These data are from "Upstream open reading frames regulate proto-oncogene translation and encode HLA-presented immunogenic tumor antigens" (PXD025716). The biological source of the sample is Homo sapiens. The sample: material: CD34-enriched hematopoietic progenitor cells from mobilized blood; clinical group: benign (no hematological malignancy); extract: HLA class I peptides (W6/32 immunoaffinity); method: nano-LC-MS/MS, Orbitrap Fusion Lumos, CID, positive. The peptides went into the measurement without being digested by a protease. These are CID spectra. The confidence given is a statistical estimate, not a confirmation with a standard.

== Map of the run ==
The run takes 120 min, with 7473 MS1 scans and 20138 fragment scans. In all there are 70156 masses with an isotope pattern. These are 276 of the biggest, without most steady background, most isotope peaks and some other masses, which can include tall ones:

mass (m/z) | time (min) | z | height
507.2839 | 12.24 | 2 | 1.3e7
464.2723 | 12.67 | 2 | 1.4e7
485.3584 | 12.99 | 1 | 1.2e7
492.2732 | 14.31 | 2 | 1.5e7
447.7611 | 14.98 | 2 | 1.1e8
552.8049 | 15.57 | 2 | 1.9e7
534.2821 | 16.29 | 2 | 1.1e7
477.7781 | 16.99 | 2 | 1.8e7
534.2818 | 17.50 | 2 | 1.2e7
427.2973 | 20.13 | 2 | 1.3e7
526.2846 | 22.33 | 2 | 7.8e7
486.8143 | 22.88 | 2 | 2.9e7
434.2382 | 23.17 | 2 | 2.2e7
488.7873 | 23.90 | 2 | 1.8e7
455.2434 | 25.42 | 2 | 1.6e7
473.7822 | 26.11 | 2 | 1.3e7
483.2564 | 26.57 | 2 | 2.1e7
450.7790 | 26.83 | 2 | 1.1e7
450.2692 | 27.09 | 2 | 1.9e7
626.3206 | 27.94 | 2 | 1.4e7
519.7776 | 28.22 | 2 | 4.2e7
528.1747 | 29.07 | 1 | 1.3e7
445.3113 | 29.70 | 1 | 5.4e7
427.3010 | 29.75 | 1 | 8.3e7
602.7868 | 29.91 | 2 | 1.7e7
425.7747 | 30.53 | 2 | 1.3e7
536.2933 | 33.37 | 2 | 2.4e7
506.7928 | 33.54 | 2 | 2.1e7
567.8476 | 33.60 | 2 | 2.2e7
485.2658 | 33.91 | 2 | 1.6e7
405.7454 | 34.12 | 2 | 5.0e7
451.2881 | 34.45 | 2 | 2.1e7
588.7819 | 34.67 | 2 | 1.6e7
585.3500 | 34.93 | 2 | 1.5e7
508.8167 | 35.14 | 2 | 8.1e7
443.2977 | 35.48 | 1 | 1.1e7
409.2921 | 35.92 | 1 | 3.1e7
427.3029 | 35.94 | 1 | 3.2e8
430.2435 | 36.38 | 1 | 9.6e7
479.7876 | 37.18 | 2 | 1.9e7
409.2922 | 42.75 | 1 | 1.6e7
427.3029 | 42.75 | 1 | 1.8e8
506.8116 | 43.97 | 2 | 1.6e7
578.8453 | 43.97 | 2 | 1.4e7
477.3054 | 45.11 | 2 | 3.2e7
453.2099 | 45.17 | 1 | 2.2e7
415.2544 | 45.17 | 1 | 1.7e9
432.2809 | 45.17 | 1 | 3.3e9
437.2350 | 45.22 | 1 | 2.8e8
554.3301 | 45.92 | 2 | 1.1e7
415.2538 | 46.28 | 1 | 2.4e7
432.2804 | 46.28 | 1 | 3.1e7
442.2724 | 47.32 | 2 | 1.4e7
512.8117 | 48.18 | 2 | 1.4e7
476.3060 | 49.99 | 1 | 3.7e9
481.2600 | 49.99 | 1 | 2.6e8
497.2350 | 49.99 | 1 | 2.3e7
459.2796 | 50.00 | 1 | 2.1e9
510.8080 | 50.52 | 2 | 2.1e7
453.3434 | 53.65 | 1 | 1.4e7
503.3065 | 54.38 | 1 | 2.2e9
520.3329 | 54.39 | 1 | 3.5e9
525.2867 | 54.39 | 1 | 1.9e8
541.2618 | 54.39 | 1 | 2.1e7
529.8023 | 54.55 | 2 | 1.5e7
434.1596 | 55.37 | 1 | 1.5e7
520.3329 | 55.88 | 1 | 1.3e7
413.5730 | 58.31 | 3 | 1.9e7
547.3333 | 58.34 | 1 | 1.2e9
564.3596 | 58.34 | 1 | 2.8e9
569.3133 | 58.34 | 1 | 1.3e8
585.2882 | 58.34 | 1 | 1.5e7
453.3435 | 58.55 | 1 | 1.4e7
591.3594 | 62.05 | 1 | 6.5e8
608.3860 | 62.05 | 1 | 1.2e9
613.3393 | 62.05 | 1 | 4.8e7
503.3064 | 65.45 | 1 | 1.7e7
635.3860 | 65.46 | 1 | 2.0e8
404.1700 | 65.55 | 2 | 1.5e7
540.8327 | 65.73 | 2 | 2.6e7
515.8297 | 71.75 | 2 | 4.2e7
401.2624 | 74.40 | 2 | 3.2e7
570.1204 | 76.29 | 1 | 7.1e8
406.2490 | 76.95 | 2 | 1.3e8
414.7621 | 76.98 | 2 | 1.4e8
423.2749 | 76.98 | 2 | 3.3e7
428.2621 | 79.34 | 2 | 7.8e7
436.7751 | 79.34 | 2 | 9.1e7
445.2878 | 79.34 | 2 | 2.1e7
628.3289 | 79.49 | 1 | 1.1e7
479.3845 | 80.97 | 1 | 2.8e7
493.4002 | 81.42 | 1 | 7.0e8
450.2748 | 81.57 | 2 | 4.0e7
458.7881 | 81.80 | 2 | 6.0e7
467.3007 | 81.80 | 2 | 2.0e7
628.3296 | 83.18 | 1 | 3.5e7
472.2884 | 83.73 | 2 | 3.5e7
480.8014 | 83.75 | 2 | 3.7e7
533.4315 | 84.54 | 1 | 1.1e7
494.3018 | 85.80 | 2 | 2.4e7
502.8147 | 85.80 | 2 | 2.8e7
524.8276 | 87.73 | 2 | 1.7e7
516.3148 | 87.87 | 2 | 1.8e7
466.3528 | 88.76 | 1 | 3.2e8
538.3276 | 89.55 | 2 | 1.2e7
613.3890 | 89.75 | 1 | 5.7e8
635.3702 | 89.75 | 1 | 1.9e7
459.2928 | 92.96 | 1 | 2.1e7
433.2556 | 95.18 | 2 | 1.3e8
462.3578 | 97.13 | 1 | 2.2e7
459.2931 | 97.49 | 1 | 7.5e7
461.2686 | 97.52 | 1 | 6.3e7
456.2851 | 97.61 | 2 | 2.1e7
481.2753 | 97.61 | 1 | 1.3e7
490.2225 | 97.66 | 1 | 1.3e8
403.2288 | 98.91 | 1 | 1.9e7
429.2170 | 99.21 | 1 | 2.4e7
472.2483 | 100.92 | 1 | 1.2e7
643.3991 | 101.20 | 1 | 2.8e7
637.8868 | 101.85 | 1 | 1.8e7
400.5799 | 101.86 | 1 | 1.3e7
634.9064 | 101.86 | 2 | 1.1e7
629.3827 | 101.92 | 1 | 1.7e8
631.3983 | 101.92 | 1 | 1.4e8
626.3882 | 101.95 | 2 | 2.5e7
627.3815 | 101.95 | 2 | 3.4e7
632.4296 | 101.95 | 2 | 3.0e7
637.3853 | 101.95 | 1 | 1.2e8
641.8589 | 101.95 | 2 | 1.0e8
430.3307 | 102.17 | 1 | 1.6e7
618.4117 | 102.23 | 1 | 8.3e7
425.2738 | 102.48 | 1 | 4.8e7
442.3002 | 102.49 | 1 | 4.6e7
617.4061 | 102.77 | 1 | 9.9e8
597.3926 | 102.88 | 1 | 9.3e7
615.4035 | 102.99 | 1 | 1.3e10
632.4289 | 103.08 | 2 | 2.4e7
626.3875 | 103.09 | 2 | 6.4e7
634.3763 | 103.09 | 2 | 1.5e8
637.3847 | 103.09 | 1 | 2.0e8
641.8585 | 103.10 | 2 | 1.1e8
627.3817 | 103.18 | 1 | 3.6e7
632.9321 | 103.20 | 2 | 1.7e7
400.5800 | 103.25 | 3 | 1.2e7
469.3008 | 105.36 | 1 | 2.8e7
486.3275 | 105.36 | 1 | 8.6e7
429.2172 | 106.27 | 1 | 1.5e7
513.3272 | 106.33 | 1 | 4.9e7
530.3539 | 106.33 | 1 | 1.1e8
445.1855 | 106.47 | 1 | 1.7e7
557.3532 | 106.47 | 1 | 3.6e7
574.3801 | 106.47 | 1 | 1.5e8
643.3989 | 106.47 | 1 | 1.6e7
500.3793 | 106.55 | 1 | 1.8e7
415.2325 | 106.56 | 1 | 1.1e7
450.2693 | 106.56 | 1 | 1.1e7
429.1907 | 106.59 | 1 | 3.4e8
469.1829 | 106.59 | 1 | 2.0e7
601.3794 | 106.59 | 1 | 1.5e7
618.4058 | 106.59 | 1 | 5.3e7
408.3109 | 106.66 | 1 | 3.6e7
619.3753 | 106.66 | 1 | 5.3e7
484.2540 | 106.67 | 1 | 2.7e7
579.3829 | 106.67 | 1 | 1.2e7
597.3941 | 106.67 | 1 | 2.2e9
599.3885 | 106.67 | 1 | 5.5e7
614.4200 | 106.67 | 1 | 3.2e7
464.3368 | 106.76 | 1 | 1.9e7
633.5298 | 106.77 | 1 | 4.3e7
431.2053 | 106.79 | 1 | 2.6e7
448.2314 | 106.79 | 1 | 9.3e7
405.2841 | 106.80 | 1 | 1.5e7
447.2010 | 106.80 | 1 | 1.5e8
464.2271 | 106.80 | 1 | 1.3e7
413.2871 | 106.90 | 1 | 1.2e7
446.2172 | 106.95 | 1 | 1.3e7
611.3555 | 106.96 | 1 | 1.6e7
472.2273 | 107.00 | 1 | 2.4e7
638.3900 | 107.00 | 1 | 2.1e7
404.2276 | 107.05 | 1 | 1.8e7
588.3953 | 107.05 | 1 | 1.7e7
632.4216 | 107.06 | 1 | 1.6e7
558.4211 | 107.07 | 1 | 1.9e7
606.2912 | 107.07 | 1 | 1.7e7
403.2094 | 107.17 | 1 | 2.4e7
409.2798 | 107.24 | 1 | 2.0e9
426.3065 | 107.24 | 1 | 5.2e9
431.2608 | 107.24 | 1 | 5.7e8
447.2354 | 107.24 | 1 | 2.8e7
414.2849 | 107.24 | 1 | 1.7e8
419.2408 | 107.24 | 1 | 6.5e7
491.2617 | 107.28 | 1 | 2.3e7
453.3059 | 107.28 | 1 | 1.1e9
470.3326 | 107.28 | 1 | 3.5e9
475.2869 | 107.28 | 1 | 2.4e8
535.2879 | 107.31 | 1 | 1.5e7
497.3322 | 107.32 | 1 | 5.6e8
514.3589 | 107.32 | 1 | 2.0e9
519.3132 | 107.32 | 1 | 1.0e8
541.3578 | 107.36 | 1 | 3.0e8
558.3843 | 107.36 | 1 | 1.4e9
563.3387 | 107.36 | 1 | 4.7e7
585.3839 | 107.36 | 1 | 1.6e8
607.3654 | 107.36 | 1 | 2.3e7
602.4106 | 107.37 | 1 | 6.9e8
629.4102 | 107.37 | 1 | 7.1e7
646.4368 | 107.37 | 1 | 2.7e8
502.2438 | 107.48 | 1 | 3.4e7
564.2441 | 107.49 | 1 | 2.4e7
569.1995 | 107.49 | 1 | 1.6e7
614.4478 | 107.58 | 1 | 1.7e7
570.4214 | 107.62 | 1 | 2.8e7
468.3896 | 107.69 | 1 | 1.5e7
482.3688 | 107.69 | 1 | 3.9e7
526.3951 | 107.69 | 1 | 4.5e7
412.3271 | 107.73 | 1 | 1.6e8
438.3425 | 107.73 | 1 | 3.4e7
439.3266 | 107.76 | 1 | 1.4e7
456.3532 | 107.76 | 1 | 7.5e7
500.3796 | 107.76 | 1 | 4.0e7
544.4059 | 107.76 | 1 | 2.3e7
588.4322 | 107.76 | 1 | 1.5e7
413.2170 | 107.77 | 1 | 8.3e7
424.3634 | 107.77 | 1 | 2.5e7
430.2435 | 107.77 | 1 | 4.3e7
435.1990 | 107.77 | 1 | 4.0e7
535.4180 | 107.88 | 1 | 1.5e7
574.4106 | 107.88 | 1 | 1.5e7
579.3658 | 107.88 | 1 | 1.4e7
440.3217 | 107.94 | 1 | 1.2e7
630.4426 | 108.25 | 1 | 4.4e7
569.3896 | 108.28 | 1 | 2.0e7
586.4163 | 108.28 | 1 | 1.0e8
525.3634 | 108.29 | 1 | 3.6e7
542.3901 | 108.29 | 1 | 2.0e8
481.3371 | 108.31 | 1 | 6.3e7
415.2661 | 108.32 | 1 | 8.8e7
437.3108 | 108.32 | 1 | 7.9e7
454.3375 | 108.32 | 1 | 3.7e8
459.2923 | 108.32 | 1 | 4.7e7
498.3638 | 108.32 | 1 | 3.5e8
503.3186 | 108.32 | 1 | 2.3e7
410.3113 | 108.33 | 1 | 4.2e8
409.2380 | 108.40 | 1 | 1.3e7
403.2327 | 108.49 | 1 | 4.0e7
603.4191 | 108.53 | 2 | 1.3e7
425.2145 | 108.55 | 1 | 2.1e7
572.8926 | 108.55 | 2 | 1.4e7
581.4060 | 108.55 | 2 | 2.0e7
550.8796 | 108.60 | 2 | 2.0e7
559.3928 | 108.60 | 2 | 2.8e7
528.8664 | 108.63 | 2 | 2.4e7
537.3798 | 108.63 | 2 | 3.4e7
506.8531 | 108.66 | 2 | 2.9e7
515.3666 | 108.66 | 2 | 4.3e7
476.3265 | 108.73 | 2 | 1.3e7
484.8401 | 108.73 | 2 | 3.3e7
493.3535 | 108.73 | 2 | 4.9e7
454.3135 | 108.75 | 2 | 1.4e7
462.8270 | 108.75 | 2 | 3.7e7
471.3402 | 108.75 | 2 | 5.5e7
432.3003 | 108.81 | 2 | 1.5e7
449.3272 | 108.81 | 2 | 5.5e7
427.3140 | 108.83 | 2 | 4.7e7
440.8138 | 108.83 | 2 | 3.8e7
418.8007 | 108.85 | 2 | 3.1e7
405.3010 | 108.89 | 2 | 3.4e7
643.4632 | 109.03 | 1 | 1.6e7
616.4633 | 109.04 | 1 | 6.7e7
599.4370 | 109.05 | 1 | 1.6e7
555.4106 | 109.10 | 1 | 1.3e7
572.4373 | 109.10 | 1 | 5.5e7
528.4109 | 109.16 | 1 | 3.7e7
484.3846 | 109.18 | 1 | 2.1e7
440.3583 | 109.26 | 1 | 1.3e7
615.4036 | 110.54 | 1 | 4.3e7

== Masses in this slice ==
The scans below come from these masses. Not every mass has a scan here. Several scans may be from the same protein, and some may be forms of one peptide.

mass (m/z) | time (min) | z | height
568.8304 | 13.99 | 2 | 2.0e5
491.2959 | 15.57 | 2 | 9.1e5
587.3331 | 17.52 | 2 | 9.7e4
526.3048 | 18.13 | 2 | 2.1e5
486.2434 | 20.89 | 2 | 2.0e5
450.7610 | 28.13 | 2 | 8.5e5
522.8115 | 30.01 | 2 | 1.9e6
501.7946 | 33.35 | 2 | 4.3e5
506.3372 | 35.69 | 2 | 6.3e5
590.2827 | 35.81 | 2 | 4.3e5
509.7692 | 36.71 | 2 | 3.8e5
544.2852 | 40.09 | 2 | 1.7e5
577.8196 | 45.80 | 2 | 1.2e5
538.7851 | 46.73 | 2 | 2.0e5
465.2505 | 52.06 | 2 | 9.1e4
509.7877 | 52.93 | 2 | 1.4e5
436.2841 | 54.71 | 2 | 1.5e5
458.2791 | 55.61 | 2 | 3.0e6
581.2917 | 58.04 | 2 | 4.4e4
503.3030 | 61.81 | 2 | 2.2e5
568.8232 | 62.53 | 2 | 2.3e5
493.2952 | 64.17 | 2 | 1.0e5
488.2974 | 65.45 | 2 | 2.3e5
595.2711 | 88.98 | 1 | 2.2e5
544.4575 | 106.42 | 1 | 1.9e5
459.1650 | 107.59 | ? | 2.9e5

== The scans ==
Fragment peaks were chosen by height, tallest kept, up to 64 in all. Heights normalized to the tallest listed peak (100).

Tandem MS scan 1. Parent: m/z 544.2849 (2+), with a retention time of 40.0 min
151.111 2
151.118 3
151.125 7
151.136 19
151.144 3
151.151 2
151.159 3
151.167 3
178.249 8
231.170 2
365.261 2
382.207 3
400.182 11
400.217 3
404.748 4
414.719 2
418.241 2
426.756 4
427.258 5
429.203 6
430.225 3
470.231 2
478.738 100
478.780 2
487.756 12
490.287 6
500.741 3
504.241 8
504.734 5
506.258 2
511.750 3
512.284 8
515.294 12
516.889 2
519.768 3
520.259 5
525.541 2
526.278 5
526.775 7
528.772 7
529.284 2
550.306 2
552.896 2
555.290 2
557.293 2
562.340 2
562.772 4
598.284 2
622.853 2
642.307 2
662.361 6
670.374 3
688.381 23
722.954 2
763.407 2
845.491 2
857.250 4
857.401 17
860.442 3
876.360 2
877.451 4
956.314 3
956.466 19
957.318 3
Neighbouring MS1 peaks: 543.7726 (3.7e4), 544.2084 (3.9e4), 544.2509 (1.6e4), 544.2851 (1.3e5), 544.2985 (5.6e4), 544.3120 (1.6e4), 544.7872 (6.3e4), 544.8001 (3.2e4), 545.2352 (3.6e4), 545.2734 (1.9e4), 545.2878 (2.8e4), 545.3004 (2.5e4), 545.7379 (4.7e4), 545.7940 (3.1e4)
Possible peptides:
  SPSQPTSTAVL | 90%
Fragment assignments: y2 231.170, y5 490.287, y7 688.381, b4 400.182, b6 598.284, b9 857.401, b10 956.466, y7-H2O 670.374, int(PTSTAV) 557.293

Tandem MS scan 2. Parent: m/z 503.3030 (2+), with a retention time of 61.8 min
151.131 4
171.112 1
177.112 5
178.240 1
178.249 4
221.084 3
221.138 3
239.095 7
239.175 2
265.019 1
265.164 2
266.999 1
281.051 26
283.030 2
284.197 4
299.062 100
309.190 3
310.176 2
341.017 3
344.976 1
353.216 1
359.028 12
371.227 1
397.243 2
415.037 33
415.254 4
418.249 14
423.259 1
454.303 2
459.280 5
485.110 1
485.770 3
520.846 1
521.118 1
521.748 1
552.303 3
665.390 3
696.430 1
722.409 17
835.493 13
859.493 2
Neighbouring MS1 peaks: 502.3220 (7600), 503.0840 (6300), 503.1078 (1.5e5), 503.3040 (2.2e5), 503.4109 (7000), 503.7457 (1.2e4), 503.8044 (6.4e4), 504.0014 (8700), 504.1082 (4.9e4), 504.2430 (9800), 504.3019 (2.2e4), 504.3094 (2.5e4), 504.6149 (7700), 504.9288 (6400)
Possible peptides:
  GLLGLELYK | 99%
Fragment assignments: y2 310.176, y3 423.259, y4 552.303, y5 665.390, y6 722.409, y7 835.493, y7²⁺ 418.249, b2 171.112, b3 284.197, b5 454.303, b7 696.430, b8 859.493

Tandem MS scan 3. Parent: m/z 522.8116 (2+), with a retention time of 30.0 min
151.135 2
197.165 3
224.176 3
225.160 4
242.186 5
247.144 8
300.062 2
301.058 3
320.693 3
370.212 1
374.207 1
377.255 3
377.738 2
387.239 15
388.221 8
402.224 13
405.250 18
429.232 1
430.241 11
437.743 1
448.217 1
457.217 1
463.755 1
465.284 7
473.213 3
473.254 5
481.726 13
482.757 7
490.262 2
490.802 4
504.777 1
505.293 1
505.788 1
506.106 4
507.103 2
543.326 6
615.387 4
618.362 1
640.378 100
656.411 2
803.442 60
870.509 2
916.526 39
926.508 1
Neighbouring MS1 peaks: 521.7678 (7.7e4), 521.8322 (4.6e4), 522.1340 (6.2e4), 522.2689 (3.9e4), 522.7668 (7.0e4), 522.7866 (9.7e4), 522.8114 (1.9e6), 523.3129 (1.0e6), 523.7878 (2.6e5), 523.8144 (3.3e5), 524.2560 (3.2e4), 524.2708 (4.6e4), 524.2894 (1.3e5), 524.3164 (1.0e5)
Possible peptides:
  KLYPLPSAR | 95%
Fragment assignments: y4 430.241, y5 543.326, y6 640.378, y6²⁺ 320.693, y7 803.442, y7²⁺ 402.224, y8 916.526, b2 242.186, b3 405.250, b5 615.387, b8 870.509, b2-H2O 224.176, b2-NH3 225.160, b3-H2O 387.239, b3-NH3 388.221, a3 377.255, int(LYP) 374.207

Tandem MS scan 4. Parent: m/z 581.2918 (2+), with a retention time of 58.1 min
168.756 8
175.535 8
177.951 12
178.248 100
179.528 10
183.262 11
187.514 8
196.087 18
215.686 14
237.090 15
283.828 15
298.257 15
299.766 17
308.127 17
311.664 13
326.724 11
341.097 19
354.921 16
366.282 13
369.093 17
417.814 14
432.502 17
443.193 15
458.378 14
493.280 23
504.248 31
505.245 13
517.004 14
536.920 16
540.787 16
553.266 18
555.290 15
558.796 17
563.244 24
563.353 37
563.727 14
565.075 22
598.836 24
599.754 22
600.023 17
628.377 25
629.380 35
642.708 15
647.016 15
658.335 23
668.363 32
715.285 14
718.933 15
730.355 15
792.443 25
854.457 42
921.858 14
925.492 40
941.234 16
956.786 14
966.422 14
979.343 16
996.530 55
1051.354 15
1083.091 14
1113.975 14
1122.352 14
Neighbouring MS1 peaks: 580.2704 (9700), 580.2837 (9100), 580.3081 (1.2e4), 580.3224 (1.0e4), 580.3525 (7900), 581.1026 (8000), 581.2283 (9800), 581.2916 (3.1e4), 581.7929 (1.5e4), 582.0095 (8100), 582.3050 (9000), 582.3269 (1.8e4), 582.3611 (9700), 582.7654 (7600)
Possible peptides:
  HPYLFPVAAM[Oxidation] | 90%
Fragment assignments: y2 237.090, y3 308.127, y5 504.248, b5 658.335, b7 854.457, b8 925.492, b9 996.530

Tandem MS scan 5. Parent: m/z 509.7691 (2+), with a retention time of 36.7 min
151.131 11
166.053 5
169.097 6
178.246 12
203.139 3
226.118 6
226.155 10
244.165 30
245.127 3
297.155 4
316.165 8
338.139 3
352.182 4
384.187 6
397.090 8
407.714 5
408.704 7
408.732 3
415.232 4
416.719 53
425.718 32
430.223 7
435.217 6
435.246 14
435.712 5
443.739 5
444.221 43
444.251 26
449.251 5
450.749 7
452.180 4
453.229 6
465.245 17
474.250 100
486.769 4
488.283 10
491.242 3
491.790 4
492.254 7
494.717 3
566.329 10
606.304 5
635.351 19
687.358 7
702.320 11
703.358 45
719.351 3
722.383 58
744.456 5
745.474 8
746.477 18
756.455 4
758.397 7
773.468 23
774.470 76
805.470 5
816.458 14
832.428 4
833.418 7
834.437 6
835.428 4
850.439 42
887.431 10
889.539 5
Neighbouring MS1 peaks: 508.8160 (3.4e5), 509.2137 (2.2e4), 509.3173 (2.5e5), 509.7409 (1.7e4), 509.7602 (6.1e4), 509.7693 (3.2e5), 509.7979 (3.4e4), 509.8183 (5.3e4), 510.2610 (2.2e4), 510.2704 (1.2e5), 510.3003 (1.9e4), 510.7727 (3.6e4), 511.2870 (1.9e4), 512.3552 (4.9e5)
Possible peptides:
  APQSFRAEL | 99%
Fragment assignments: y4 488.283, y5 635.351, y6 722.383, y7 850.439, y8²⁺ 474.250, b2 169.097, b3 297.155, b4 384.187, b6 687.358, b7 758.397, b8 887.431, b8²⁺ 444.221, y7-H2O 832.428, y7-NH3 833.418, y7-H2O²⁺ 416.719, y8-H2O²⁺ 465.245, b8-H2O²⁺ 435.217, b8-NH3²⁺ 435.712, int(PQ) 226.118

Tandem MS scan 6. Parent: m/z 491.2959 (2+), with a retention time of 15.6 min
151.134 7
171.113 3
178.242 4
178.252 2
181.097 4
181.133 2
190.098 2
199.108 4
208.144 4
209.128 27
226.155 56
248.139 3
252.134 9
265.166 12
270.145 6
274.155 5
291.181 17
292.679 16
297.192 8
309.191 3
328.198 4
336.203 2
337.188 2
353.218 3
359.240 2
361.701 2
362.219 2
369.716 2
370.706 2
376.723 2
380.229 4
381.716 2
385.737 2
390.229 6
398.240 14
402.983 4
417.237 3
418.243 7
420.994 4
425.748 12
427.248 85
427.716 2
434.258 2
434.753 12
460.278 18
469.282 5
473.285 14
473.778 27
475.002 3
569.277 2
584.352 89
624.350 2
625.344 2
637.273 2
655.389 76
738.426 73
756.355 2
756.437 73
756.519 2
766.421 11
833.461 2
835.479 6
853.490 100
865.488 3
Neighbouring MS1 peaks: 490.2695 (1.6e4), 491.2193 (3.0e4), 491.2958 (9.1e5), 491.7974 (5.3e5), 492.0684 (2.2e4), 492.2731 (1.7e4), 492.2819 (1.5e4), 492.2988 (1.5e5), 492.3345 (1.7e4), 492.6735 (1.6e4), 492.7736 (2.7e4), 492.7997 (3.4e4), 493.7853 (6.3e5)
Possible peptides:
  KPTAPQRAL | 99%
Fragment assignments: y3 359.240, y5 584.352, y5²⁺ 292.679, y6 655.389, y6²⁺ 328.198, y7 756.437, y8 853.490, y8²⁺ 427.248, b2 226.155, b4 398.240, b7²⁺ 390.229, b8²⁺ 425.748, y7-H2O 738.426, y7-H2O²⁺ 369.716, y8-H2O 835.479, y8-H2O²⁺ 418.243, b2-H2O 208.144, b2-NH3 209.128, b3-H2O 309.191, b4-H2O 380.229, b7-NH3²⁺ 381.716, b8-NH3 833.461, b8-NH3²⁺ 417.237, int(PT-CO) 171.113, int(PT-H2O) 181.097, int(PT) 199.108, int(PTA-H2O) 252.134, int(PTA) 270.145

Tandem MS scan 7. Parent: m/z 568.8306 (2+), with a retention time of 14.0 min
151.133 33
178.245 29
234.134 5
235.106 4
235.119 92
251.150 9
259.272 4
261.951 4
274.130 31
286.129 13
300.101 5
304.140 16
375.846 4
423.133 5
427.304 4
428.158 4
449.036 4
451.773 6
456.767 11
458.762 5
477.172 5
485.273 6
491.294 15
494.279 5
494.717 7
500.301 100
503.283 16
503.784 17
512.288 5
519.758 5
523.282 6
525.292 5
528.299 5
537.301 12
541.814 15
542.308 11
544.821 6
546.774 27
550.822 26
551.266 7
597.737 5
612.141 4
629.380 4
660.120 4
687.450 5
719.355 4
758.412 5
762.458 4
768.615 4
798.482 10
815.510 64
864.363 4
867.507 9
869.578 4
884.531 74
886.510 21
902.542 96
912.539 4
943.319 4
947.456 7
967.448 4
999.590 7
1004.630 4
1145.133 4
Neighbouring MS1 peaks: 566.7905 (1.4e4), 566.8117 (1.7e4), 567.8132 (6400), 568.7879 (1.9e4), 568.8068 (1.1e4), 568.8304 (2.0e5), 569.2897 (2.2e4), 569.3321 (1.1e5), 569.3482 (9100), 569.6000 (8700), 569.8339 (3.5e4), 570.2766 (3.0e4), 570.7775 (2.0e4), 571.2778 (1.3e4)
Possible peptides:
  HPSQTVRKAL | 99%
Fragment assignments: y6 687.450, y7 815.510, y8 902.542, y8²⁺ 451.773, y9 999.590, y9²⁺ 500.301, b2 235.119, b9²⁺ 503.283, y7-NH3 798.482, y8-H2O 884.531, y9-H2O²⁺ 491.294, b3-H2O 304.140, b8-H2O²⁺ 458.762, b9-H2O²⁺ 494.279, b9²⁺+i 503.784

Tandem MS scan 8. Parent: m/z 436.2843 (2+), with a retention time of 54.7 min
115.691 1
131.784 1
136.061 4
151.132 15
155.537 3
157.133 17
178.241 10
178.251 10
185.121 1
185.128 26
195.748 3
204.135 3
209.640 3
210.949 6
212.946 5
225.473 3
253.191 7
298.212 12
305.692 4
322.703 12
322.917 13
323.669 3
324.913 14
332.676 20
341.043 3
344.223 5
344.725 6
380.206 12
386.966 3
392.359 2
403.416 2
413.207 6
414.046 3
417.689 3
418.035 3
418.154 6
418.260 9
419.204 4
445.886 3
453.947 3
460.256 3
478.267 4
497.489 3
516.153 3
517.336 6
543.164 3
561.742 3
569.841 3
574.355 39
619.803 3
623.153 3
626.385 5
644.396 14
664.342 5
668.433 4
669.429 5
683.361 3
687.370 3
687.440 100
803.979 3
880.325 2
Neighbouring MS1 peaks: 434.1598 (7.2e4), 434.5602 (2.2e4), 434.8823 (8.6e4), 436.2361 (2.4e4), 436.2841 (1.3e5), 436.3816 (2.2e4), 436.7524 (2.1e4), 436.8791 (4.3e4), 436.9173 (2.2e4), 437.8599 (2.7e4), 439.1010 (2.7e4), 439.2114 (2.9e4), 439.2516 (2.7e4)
Possible peptides:
  ALLGSLLGK | 45%
  AIILKEKG | 30%
  LALGSVKAI | 15%
Different peptides fit this precursor.
Fragment assignments (top candidate): y2 204.135, y5 517.336, y6 574.355, y7 687.440, y7²⁺ 344.223, b2 185.128, b3 298.212, b7 668.433, y7-H2O 669.429, a2 157.133

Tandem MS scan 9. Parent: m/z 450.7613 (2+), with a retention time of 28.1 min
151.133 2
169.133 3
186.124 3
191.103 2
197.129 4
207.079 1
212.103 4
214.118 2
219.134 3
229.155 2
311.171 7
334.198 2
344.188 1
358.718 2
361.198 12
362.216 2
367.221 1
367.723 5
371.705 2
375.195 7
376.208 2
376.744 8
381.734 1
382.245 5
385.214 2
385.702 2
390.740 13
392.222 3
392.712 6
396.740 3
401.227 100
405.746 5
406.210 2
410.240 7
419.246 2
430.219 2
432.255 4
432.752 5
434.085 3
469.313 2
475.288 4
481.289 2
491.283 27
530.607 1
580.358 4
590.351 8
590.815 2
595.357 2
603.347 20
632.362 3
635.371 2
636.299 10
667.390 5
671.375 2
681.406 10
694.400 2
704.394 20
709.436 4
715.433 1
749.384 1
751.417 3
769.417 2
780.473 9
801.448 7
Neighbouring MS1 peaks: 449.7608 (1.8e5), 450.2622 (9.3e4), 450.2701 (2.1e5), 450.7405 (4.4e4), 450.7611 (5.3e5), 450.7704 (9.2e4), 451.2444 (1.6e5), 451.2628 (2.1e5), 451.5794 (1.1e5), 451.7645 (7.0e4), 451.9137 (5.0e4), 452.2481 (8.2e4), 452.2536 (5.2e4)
Possible peptides:
  VPNVGKSSL | 99%
Fragment assignments: y2 219.134, y5 491.283, y6 590.351, y7 704.394, y8 801.448, y8²⁺ 401.227, b2 197.129, b3 311.171, b4 410.240, b6 595.357, b8 769.417, b8²⁺ 385.214, y7-NH3²⁺ 344.188, y8-NH3²⁺ 392.712, b8-H2O 751.417, b8-H2O²⁺ 376.208, a2 169.133, a4 382.245, int(GK) 186.124, int(PN) 212.103, int(NV) 214.118
Further peaks fit a co-eluting peptide: KTYQDIQNTIK [z=3] - y4 475.288, y5 603.347, b5 636.299, b6 749.384

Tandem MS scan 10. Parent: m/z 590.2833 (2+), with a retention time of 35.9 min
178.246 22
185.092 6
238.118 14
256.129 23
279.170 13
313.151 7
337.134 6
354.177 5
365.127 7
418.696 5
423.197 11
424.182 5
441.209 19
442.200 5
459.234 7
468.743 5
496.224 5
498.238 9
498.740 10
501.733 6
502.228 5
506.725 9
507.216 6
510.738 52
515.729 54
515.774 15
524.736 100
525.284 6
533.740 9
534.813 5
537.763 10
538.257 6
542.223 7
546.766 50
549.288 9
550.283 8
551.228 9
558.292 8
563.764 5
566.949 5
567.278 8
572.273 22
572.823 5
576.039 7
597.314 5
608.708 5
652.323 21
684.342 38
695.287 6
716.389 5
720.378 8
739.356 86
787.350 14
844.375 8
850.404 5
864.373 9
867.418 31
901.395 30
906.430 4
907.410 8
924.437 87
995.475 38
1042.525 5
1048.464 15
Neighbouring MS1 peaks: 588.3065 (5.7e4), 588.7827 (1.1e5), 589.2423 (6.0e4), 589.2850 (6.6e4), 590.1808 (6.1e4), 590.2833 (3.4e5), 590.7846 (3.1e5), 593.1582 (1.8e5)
Possible peptides:
  SPAGQSRCGGFL | 99%
Fragment assignments: y2 279.170, y5 496.224, y6 652.323, y7 739.356, y8 867.418, y9 924.437, y10 995.475, y10²⁺ 498.238, y11²⁺ 546.766, b2 185.092, b3 256.129, b4 313.151, b5 441.209, b7 684.342, b8 787.350, b9 844.375, b10 901.395, b11 1048.464, b11²⁺ 524.736, y9-H2O 906.430, y9-NH3 907.410, y11-H2O²⁺ 537.763, y11-NH3²⁺ 538.257, b3-H2O 238.118, b5-H2O 423.197, b5-NH3 424.182, b10-H2O²⁺ 442.200, b11-H2O²⁺ 515.729, int(PAGQ) 354.177, int(CGGF) 365.127, int(PAGQSR) 597.314, y10²⁺+i 498.740

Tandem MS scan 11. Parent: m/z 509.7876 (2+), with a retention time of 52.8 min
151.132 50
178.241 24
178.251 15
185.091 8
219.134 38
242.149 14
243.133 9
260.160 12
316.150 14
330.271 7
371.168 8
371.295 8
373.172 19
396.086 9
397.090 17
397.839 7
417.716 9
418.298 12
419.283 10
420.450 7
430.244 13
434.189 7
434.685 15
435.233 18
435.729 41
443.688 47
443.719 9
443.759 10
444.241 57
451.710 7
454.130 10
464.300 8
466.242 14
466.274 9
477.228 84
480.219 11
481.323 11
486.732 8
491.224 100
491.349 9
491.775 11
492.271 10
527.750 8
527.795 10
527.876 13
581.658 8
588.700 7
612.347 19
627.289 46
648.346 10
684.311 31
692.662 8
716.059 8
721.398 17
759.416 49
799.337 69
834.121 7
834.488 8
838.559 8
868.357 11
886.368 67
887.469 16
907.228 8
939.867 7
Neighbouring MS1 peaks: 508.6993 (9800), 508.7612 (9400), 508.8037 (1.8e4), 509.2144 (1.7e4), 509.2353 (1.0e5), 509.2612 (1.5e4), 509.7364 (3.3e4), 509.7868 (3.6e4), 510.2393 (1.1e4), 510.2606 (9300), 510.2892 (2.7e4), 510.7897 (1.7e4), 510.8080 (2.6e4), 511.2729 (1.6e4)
Possible peptides:
  SPLSRAFQL | 99%
Fragment assignments: y2 260.160, y6 721.398, y7 834.488, y8²⁺ 466.274, b2 185.091, b6 612.347, b7 759.416, b8 887.469, b8²⁺ 444.241, y2-H2O 242.149, y2-NH3 243.133, b8-H2O²⁺ 435.233, b8-NH3²⁺ 435.729

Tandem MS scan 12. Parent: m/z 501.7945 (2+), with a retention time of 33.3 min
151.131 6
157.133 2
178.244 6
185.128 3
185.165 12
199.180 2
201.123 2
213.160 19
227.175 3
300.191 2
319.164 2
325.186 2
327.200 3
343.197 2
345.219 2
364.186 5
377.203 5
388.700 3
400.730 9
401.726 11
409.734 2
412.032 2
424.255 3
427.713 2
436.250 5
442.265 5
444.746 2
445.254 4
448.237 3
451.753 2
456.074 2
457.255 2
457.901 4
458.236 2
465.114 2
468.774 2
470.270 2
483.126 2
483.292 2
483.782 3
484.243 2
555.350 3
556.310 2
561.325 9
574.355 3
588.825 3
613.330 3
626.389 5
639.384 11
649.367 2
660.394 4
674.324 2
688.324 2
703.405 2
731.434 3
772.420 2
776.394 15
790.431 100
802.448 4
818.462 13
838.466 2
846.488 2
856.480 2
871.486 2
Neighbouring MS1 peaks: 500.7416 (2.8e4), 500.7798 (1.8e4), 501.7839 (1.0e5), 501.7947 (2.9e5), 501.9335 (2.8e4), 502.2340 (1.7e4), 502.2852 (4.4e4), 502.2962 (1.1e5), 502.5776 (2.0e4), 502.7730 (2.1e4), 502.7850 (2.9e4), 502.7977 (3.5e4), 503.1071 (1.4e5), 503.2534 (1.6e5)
Possible peptides:
  ALSAVIATEK | 99%
Fragment assignments: y3 377.203, y4 448.237, y5 561.325, y6 660.394, y7 731.434, y8 818.462, y8²⁺ 409.734, b2 185.128, b4 343.197, b5 442.265, b6 555.350, b7 626.389, b9 856.480, y8-H2O²⁺ 400.730, b4-H2O 325.186, b5-H2O 424.255, b9-H2O 838.466, a2 157.133

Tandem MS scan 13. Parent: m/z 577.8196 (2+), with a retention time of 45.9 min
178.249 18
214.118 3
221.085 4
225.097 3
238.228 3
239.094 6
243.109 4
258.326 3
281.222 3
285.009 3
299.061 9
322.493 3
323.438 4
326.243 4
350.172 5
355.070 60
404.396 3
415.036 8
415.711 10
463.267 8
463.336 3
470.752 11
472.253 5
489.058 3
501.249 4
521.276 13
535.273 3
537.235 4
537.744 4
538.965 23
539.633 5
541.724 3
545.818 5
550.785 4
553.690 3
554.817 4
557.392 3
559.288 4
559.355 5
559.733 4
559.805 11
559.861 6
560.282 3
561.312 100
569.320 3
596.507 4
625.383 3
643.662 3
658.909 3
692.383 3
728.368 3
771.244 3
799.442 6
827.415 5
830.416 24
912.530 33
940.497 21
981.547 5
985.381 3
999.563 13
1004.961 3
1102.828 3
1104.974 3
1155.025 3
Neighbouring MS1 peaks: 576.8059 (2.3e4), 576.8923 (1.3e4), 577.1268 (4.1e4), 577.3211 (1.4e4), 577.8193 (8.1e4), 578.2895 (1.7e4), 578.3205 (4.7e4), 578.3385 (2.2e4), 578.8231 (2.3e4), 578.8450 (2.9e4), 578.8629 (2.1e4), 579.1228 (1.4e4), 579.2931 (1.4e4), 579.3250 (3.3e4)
Possible peptides:
  ITWERIISH | 99%
Fragment assignments: y2 243.109, y5 625.383, y7 940.497, y7²⁺ 470.752, y8²⁺ 521.276, b6 799.442, b7 912.530, b8 999.563, y2-H2O 225.097, b8-H2O 981.547

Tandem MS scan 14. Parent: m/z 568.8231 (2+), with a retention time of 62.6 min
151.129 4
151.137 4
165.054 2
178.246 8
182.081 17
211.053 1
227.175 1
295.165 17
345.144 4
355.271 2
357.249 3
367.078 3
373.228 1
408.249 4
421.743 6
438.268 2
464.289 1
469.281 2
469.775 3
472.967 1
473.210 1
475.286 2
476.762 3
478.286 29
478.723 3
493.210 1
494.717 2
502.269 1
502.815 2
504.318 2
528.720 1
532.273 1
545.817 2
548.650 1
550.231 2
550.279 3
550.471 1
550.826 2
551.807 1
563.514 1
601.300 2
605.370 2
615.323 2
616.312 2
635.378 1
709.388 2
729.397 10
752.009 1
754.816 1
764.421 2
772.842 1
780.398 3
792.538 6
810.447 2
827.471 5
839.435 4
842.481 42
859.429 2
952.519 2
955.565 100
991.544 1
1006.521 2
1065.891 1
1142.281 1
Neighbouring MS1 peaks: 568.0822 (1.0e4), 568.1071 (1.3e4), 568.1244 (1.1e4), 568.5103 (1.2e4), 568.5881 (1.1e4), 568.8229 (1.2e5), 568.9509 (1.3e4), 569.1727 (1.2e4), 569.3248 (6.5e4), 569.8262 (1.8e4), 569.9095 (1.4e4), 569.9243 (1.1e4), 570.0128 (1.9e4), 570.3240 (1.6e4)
Possible peptides:
  KLMENILLY | 99%
Fragment assignments: y1 182.081, y2 295.165, y3 408.249, y5 635.378, y6 764.421, b3 373.228, b4 502.269, b5 616.312, b6 729.397, b7 842.481, b7²⁺ 421.743, b8 955.565, b8²⁺ 478.286, b8-H2O²⁺ 469.281, b8-NH3²⁺ 469.775, int(IL) 227.175

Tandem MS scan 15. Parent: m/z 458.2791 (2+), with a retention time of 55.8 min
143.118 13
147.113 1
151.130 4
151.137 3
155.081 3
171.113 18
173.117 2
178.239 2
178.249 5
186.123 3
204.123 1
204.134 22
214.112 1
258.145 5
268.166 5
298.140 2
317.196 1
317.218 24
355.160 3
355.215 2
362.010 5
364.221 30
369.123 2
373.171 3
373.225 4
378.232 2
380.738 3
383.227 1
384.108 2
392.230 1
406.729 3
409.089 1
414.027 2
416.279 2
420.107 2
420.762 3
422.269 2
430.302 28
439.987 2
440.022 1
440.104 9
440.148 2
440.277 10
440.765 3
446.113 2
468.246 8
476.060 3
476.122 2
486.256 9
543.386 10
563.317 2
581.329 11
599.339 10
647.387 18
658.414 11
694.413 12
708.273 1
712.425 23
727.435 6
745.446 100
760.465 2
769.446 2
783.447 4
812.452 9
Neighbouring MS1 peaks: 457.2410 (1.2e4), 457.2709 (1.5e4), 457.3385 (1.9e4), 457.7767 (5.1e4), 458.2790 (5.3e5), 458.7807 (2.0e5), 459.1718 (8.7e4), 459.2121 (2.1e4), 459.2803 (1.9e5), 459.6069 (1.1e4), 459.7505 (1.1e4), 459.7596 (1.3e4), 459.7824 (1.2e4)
Possible peptides:
  GLSDIILGK | 99%
Fragment assignments: y1 147.113, y2 204.134, y3 317.218, y4 430.302, y5 543.386, y6 658.414, y7 745.446, y7²⁺ 373.225, b2 171.113, b3 258.145, b4 373.171, b5 486.256, b6 599.339, b7 712.425, b8 769.446, y2-H2O 186.123, y7-H2O 727.435, y7-H2O²⁺ 364.221, y8-H2O²⁺ 420.762, b4-H2O 355.160, b5-H2O 468.246, b6-H2O 581.329, b7-H2O 694.413, a2 143.118

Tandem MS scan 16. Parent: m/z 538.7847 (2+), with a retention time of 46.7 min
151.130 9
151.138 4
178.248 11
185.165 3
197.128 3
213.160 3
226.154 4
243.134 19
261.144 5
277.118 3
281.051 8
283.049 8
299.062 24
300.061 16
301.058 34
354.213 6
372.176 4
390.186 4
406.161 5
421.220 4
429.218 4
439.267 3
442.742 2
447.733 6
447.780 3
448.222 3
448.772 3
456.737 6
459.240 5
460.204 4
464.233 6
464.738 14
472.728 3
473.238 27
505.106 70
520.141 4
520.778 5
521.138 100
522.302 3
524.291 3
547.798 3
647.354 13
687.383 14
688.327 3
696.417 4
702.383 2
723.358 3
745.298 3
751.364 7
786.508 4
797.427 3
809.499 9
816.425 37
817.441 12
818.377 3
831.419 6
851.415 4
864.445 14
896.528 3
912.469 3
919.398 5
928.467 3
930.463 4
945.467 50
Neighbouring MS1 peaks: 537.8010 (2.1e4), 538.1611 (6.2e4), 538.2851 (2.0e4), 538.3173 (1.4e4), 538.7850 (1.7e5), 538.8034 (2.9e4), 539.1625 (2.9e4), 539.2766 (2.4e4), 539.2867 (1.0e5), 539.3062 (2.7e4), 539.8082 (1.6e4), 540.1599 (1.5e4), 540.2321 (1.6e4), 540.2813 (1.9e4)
Possible peptides:
  KPQSVFEEL | 99%
Fragment assignments: y2 261.144, y3 390.186, y6 723.358, y7 851.415, b2 226.154, b3 354.213, b6 687.383, b7 816.425, b8 945.467, b8²⁺ 473.238, y2-H2O 243.134, y3-H2O 372.176, y8-H2O 930.463, b5-H2O 522.302, b8-H2O²⁺ 464.233, int(FEE) 406.161, int(PQSVFE) 688.327

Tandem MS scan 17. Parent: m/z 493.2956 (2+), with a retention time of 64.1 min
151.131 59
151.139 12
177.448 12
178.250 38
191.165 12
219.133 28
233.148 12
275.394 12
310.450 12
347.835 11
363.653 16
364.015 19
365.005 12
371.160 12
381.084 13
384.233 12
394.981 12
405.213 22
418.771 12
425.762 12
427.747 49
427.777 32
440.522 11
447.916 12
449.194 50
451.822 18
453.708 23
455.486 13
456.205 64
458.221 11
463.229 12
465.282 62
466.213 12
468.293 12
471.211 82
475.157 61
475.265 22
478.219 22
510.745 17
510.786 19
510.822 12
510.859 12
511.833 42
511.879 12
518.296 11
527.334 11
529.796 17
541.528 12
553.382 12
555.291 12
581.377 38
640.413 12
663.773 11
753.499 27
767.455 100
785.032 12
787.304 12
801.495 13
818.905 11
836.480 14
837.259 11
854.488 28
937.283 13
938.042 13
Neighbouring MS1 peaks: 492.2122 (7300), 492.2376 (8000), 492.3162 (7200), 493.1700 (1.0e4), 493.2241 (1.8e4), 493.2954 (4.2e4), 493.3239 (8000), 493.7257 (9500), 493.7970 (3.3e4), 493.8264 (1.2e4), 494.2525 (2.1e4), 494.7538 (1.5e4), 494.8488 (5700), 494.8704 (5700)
Possible peptides:
  RPTLLWSL | 98%
Fragment assignments: y2 219.133, y3 405.213, y4 518.296, b4 468.293, b5 581.377, b6 767.455, b6²⁺ 384.233, b7 854.488, b7²⁺ 427.747, b7-H2O 836.480, a5 553.382

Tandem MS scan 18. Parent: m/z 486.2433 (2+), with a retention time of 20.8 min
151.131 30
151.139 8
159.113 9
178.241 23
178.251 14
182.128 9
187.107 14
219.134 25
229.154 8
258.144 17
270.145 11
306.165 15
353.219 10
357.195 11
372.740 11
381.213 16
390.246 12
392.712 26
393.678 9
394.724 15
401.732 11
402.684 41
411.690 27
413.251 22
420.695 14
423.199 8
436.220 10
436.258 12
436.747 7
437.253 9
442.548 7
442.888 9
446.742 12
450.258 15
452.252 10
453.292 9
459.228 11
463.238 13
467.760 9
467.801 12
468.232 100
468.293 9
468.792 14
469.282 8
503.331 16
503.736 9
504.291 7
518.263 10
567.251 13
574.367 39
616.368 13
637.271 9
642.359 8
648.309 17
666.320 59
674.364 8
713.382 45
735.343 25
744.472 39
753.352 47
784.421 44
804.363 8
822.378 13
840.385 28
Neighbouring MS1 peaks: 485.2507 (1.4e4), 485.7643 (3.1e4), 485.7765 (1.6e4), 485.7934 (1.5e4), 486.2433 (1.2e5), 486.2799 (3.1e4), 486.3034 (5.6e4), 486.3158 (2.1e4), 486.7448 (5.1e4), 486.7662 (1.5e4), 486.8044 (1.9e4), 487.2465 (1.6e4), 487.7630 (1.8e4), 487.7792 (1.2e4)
Possible peptides:
  TPSHGSVSSL | 99%
Fragment assignments: y2 219.134, y3 306.165, b4 423.199, b6 567.251, b7 666.320, b8 753.352, b9 840.385, b9²⁺ 420.695, b7-H2O 648.309, b8-H2O 735.343, b9-H2O 822.378, b9-H2O²⁺ 411.690, a3 258.144

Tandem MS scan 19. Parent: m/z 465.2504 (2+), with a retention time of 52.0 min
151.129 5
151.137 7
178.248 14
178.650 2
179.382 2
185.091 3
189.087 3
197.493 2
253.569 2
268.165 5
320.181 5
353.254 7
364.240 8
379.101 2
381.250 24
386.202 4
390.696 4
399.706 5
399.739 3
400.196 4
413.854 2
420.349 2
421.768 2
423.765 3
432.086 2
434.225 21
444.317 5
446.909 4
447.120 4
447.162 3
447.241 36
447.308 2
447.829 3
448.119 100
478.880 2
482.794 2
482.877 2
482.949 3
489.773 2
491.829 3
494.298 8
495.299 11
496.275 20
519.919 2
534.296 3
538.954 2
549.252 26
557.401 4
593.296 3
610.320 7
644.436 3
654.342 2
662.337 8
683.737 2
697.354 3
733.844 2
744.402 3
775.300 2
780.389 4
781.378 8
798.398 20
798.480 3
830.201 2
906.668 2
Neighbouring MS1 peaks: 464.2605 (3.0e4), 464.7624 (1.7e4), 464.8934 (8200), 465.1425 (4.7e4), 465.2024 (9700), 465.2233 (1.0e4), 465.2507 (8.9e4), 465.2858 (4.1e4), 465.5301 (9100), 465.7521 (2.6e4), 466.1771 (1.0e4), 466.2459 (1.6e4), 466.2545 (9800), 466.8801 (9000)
Possible peptides:
  GPILDNSTL | 99%
Fragment assignments: y3 320.181, y4 434.225, y5 549.252, y6 662.337, b3 268.165, b4 381.250, b5 496.275, b6 610.320, b7 697.354, b8 798.398, b6-NH3 593.296, b8-H2O 780.389, b8-NH3 781.378, a4 353.254

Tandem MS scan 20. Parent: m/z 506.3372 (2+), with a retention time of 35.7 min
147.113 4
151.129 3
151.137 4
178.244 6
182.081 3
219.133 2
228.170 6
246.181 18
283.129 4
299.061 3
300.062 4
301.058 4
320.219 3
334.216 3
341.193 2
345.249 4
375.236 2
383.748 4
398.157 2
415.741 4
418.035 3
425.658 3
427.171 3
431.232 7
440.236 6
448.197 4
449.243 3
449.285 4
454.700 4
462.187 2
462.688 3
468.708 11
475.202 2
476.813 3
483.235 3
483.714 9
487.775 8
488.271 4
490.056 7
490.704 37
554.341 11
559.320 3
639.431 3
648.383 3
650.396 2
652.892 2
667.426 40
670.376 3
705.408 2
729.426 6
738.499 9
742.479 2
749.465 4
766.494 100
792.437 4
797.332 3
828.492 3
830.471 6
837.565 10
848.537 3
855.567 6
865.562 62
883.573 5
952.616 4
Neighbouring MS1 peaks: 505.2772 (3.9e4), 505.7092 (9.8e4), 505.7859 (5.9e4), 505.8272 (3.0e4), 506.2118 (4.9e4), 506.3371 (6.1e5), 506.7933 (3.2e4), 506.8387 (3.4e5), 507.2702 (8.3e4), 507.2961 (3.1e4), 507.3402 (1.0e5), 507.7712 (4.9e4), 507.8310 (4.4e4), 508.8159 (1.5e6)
Possible peptides:
  RLLGNLVVK | 99%
Fragment assignments: y1 147.113, y2 246.181, y3 345.249, y7 742.479, y8 855.567, b5 554.341, b6 667.426, b6²⁺ 334.216, b7 766.494, b7²⁺ 383.748, b8 865.562, y2-H2O 228.170, b6-NH3 650.396, b7-NH3 749.465, b7-NH3²⁺ 375.236, b8-NH3 848.537, a6 639.431, a7 738.499, a8 837.565
Further peaks fit a co-eluting peptide: SPRPPLGSSL [z=2] - y2 219.133, b3 341.193, b6 648.383, y7 670.376, b7 705.408, b8 792.437

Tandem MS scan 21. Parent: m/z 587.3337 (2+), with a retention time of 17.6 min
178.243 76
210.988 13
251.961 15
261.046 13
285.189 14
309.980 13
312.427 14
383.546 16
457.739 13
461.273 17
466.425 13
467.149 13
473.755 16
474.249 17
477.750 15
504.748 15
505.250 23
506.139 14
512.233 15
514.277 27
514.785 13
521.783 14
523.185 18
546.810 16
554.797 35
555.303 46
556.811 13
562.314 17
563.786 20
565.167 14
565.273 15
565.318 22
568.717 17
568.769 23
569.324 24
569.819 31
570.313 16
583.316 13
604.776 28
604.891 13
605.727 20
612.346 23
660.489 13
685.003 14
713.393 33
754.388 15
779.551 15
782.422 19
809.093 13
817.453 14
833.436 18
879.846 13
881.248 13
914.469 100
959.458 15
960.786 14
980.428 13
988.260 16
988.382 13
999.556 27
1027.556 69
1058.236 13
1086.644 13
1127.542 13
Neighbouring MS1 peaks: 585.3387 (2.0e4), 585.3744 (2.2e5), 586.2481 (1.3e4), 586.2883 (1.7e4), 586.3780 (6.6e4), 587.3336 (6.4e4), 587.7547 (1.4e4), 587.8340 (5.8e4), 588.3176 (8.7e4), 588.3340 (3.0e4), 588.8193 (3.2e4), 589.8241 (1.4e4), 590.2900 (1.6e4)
Possible peptides:
  AIREAATSNLK | 98%
Fragment assignments: y4 461.273, y5 562.314, y8 833.436, b6 612.346, b7 713.393, b9 914.469, b9²⁺ 457.739, b10 1027.556, b10²⁺ 514.277, b8-H2O 782.422, a10 999.556

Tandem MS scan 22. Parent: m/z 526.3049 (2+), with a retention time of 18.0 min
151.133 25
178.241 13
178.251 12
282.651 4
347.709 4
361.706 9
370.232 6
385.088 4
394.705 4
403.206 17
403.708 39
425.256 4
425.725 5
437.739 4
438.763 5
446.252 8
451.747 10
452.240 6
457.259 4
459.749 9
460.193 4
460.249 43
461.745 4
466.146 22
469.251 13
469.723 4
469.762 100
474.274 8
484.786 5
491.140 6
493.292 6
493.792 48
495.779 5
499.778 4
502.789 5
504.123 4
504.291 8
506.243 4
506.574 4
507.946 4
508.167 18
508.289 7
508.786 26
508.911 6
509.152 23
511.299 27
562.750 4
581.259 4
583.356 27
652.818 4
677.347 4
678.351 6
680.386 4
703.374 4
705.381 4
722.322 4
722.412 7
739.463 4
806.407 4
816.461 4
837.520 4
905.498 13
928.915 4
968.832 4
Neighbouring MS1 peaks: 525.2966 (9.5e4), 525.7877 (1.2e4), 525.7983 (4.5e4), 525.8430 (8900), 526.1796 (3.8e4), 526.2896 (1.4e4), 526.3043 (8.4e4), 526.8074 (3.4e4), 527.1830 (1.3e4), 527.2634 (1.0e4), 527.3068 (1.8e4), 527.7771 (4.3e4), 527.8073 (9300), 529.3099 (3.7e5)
Possible peptides:
  SPQRPRPTL | 35%
Fragment assignments: y5 583.356, y6 739.463, y6²⁺ 370.232, b4 469.251, b6 722.412, b6²⁺ 361.706, y7-H2O²⁺ 425.256, y8-NH3²⁺ 474.274, b6-NH3 705.381, b8-H2O²⁺ 451.747, b8-NH3²⁺ 452.240

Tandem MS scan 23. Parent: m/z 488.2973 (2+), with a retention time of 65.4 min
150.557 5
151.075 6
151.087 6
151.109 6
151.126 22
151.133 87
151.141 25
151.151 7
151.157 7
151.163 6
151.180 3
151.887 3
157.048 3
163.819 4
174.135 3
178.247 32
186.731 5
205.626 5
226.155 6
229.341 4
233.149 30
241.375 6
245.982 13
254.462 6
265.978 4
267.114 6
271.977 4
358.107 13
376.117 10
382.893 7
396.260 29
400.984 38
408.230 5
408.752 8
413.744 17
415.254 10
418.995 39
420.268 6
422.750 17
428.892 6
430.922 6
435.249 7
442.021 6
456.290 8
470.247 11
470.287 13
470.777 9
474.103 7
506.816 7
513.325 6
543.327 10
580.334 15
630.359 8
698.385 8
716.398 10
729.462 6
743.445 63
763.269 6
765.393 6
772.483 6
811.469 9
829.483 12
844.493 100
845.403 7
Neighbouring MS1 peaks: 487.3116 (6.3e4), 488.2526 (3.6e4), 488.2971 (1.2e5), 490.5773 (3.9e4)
Possible peptides:
  KPGLFSLTL | 99%
Fragment assignments: y2 233.149, y5 580.334, b2 226.155, b4 396.260, b5 543.327, b6 630.359, b7 743.445, b8 844.493, b8²⁺ 422.750, y4-H2O 415.254, y8-H2O 829.483, b8-H2O²⁺ 413.744

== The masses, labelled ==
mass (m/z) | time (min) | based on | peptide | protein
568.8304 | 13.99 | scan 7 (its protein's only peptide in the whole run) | HPSQTVRKAL | LRRFIP1 (rests on one peptide)
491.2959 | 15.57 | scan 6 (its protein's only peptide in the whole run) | KPTAPQRAL | RASGRP2 (rests on one peptide)
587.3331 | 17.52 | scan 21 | AIREAATSNLK | PPP2R1A
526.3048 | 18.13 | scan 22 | SPQRPRPTL (only a guess) | MAP2K7, if the peptide is right
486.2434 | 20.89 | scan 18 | TPSHGSVSSL | EPS15L1
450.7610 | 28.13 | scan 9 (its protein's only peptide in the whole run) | VPNVGKSSL | MTG1 (rests on one peptide)
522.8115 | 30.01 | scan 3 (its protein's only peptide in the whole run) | KLYPLPSAR | DNAJB14 (rests on one peptide)
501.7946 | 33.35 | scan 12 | ALSAVIATEK | GOLGA8N (or a close relative)
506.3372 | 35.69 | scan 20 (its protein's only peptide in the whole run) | RLLGNLVVK | TELO2 (rests on one peptide)
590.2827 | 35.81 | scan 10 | SPAGQSRCGGFL | CTSG
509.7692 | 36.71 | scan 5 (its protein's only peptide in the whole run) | APQSFRAEL | SLC33A1 (rests on one peptide)
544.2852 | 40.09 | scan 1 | SPSQPTSTAVL | NLRP1
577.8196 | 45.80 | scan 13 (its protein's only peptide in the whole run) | ITWERIISH | PTDSS1 (rests on one peptide)
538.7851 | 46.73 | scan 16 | KPQSVFEEL | GOLGA8N (or a close relative)
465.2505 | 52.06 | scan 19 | GPILDNSTL | PPP2R1A
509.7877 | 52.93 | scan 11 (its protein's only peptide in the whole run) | SPLSRAFQL | SCAP (rests on one peptide)
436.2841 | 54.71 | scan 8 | ALLGSLLGK (only a guess) | NLRP1, if the peptide is right
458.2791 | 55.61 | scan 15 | GLSDIILGK | EPS15L1
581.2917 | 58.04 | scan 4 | HPYLFPVAAM[Oxidation] | CHD4 (or a close relative)
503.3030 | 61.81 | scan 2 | GLLGLELYK | UBA7
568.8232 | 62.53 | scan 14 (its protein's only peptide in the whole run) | KLMENILLY | IRAK2 (rests on one peptide)
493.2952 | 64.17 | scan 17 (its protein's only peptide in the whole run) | RPTLLWSL | IFNGR2 (rests on one peptide)
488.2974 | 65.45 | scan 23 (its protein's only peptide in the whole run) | KPGLFSLTL | ASAH1 (rests on one peptide)
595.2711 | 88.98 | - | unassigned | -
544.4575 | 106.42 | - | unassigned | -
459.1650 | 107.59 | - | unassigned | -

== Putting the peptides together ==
- Scans 12 and 16: 2 peptides of Golgin subfamily A member 8N (GOLGA8N, F8WBI6). These scans cover residues 183-192 and 369-377 of its 632 residues. Each could also come from a close relative.
- Scans 15 and 18: 2 peptides of Epidermal growth factor receptor substrate 15-like 1 (EPS15L1, Q9UBC2). These scans cover residues 47-55 and 239-248 of its 864 residues.
- Scans 19 and 21: 2 peptides of Serine/threonine-protein phosphatase 2A 65 kDa regulatory subunit A alpha isoform (PPP2R1A, P30153). These scans cover residues 457-467 and 548-556 of its 589 residues.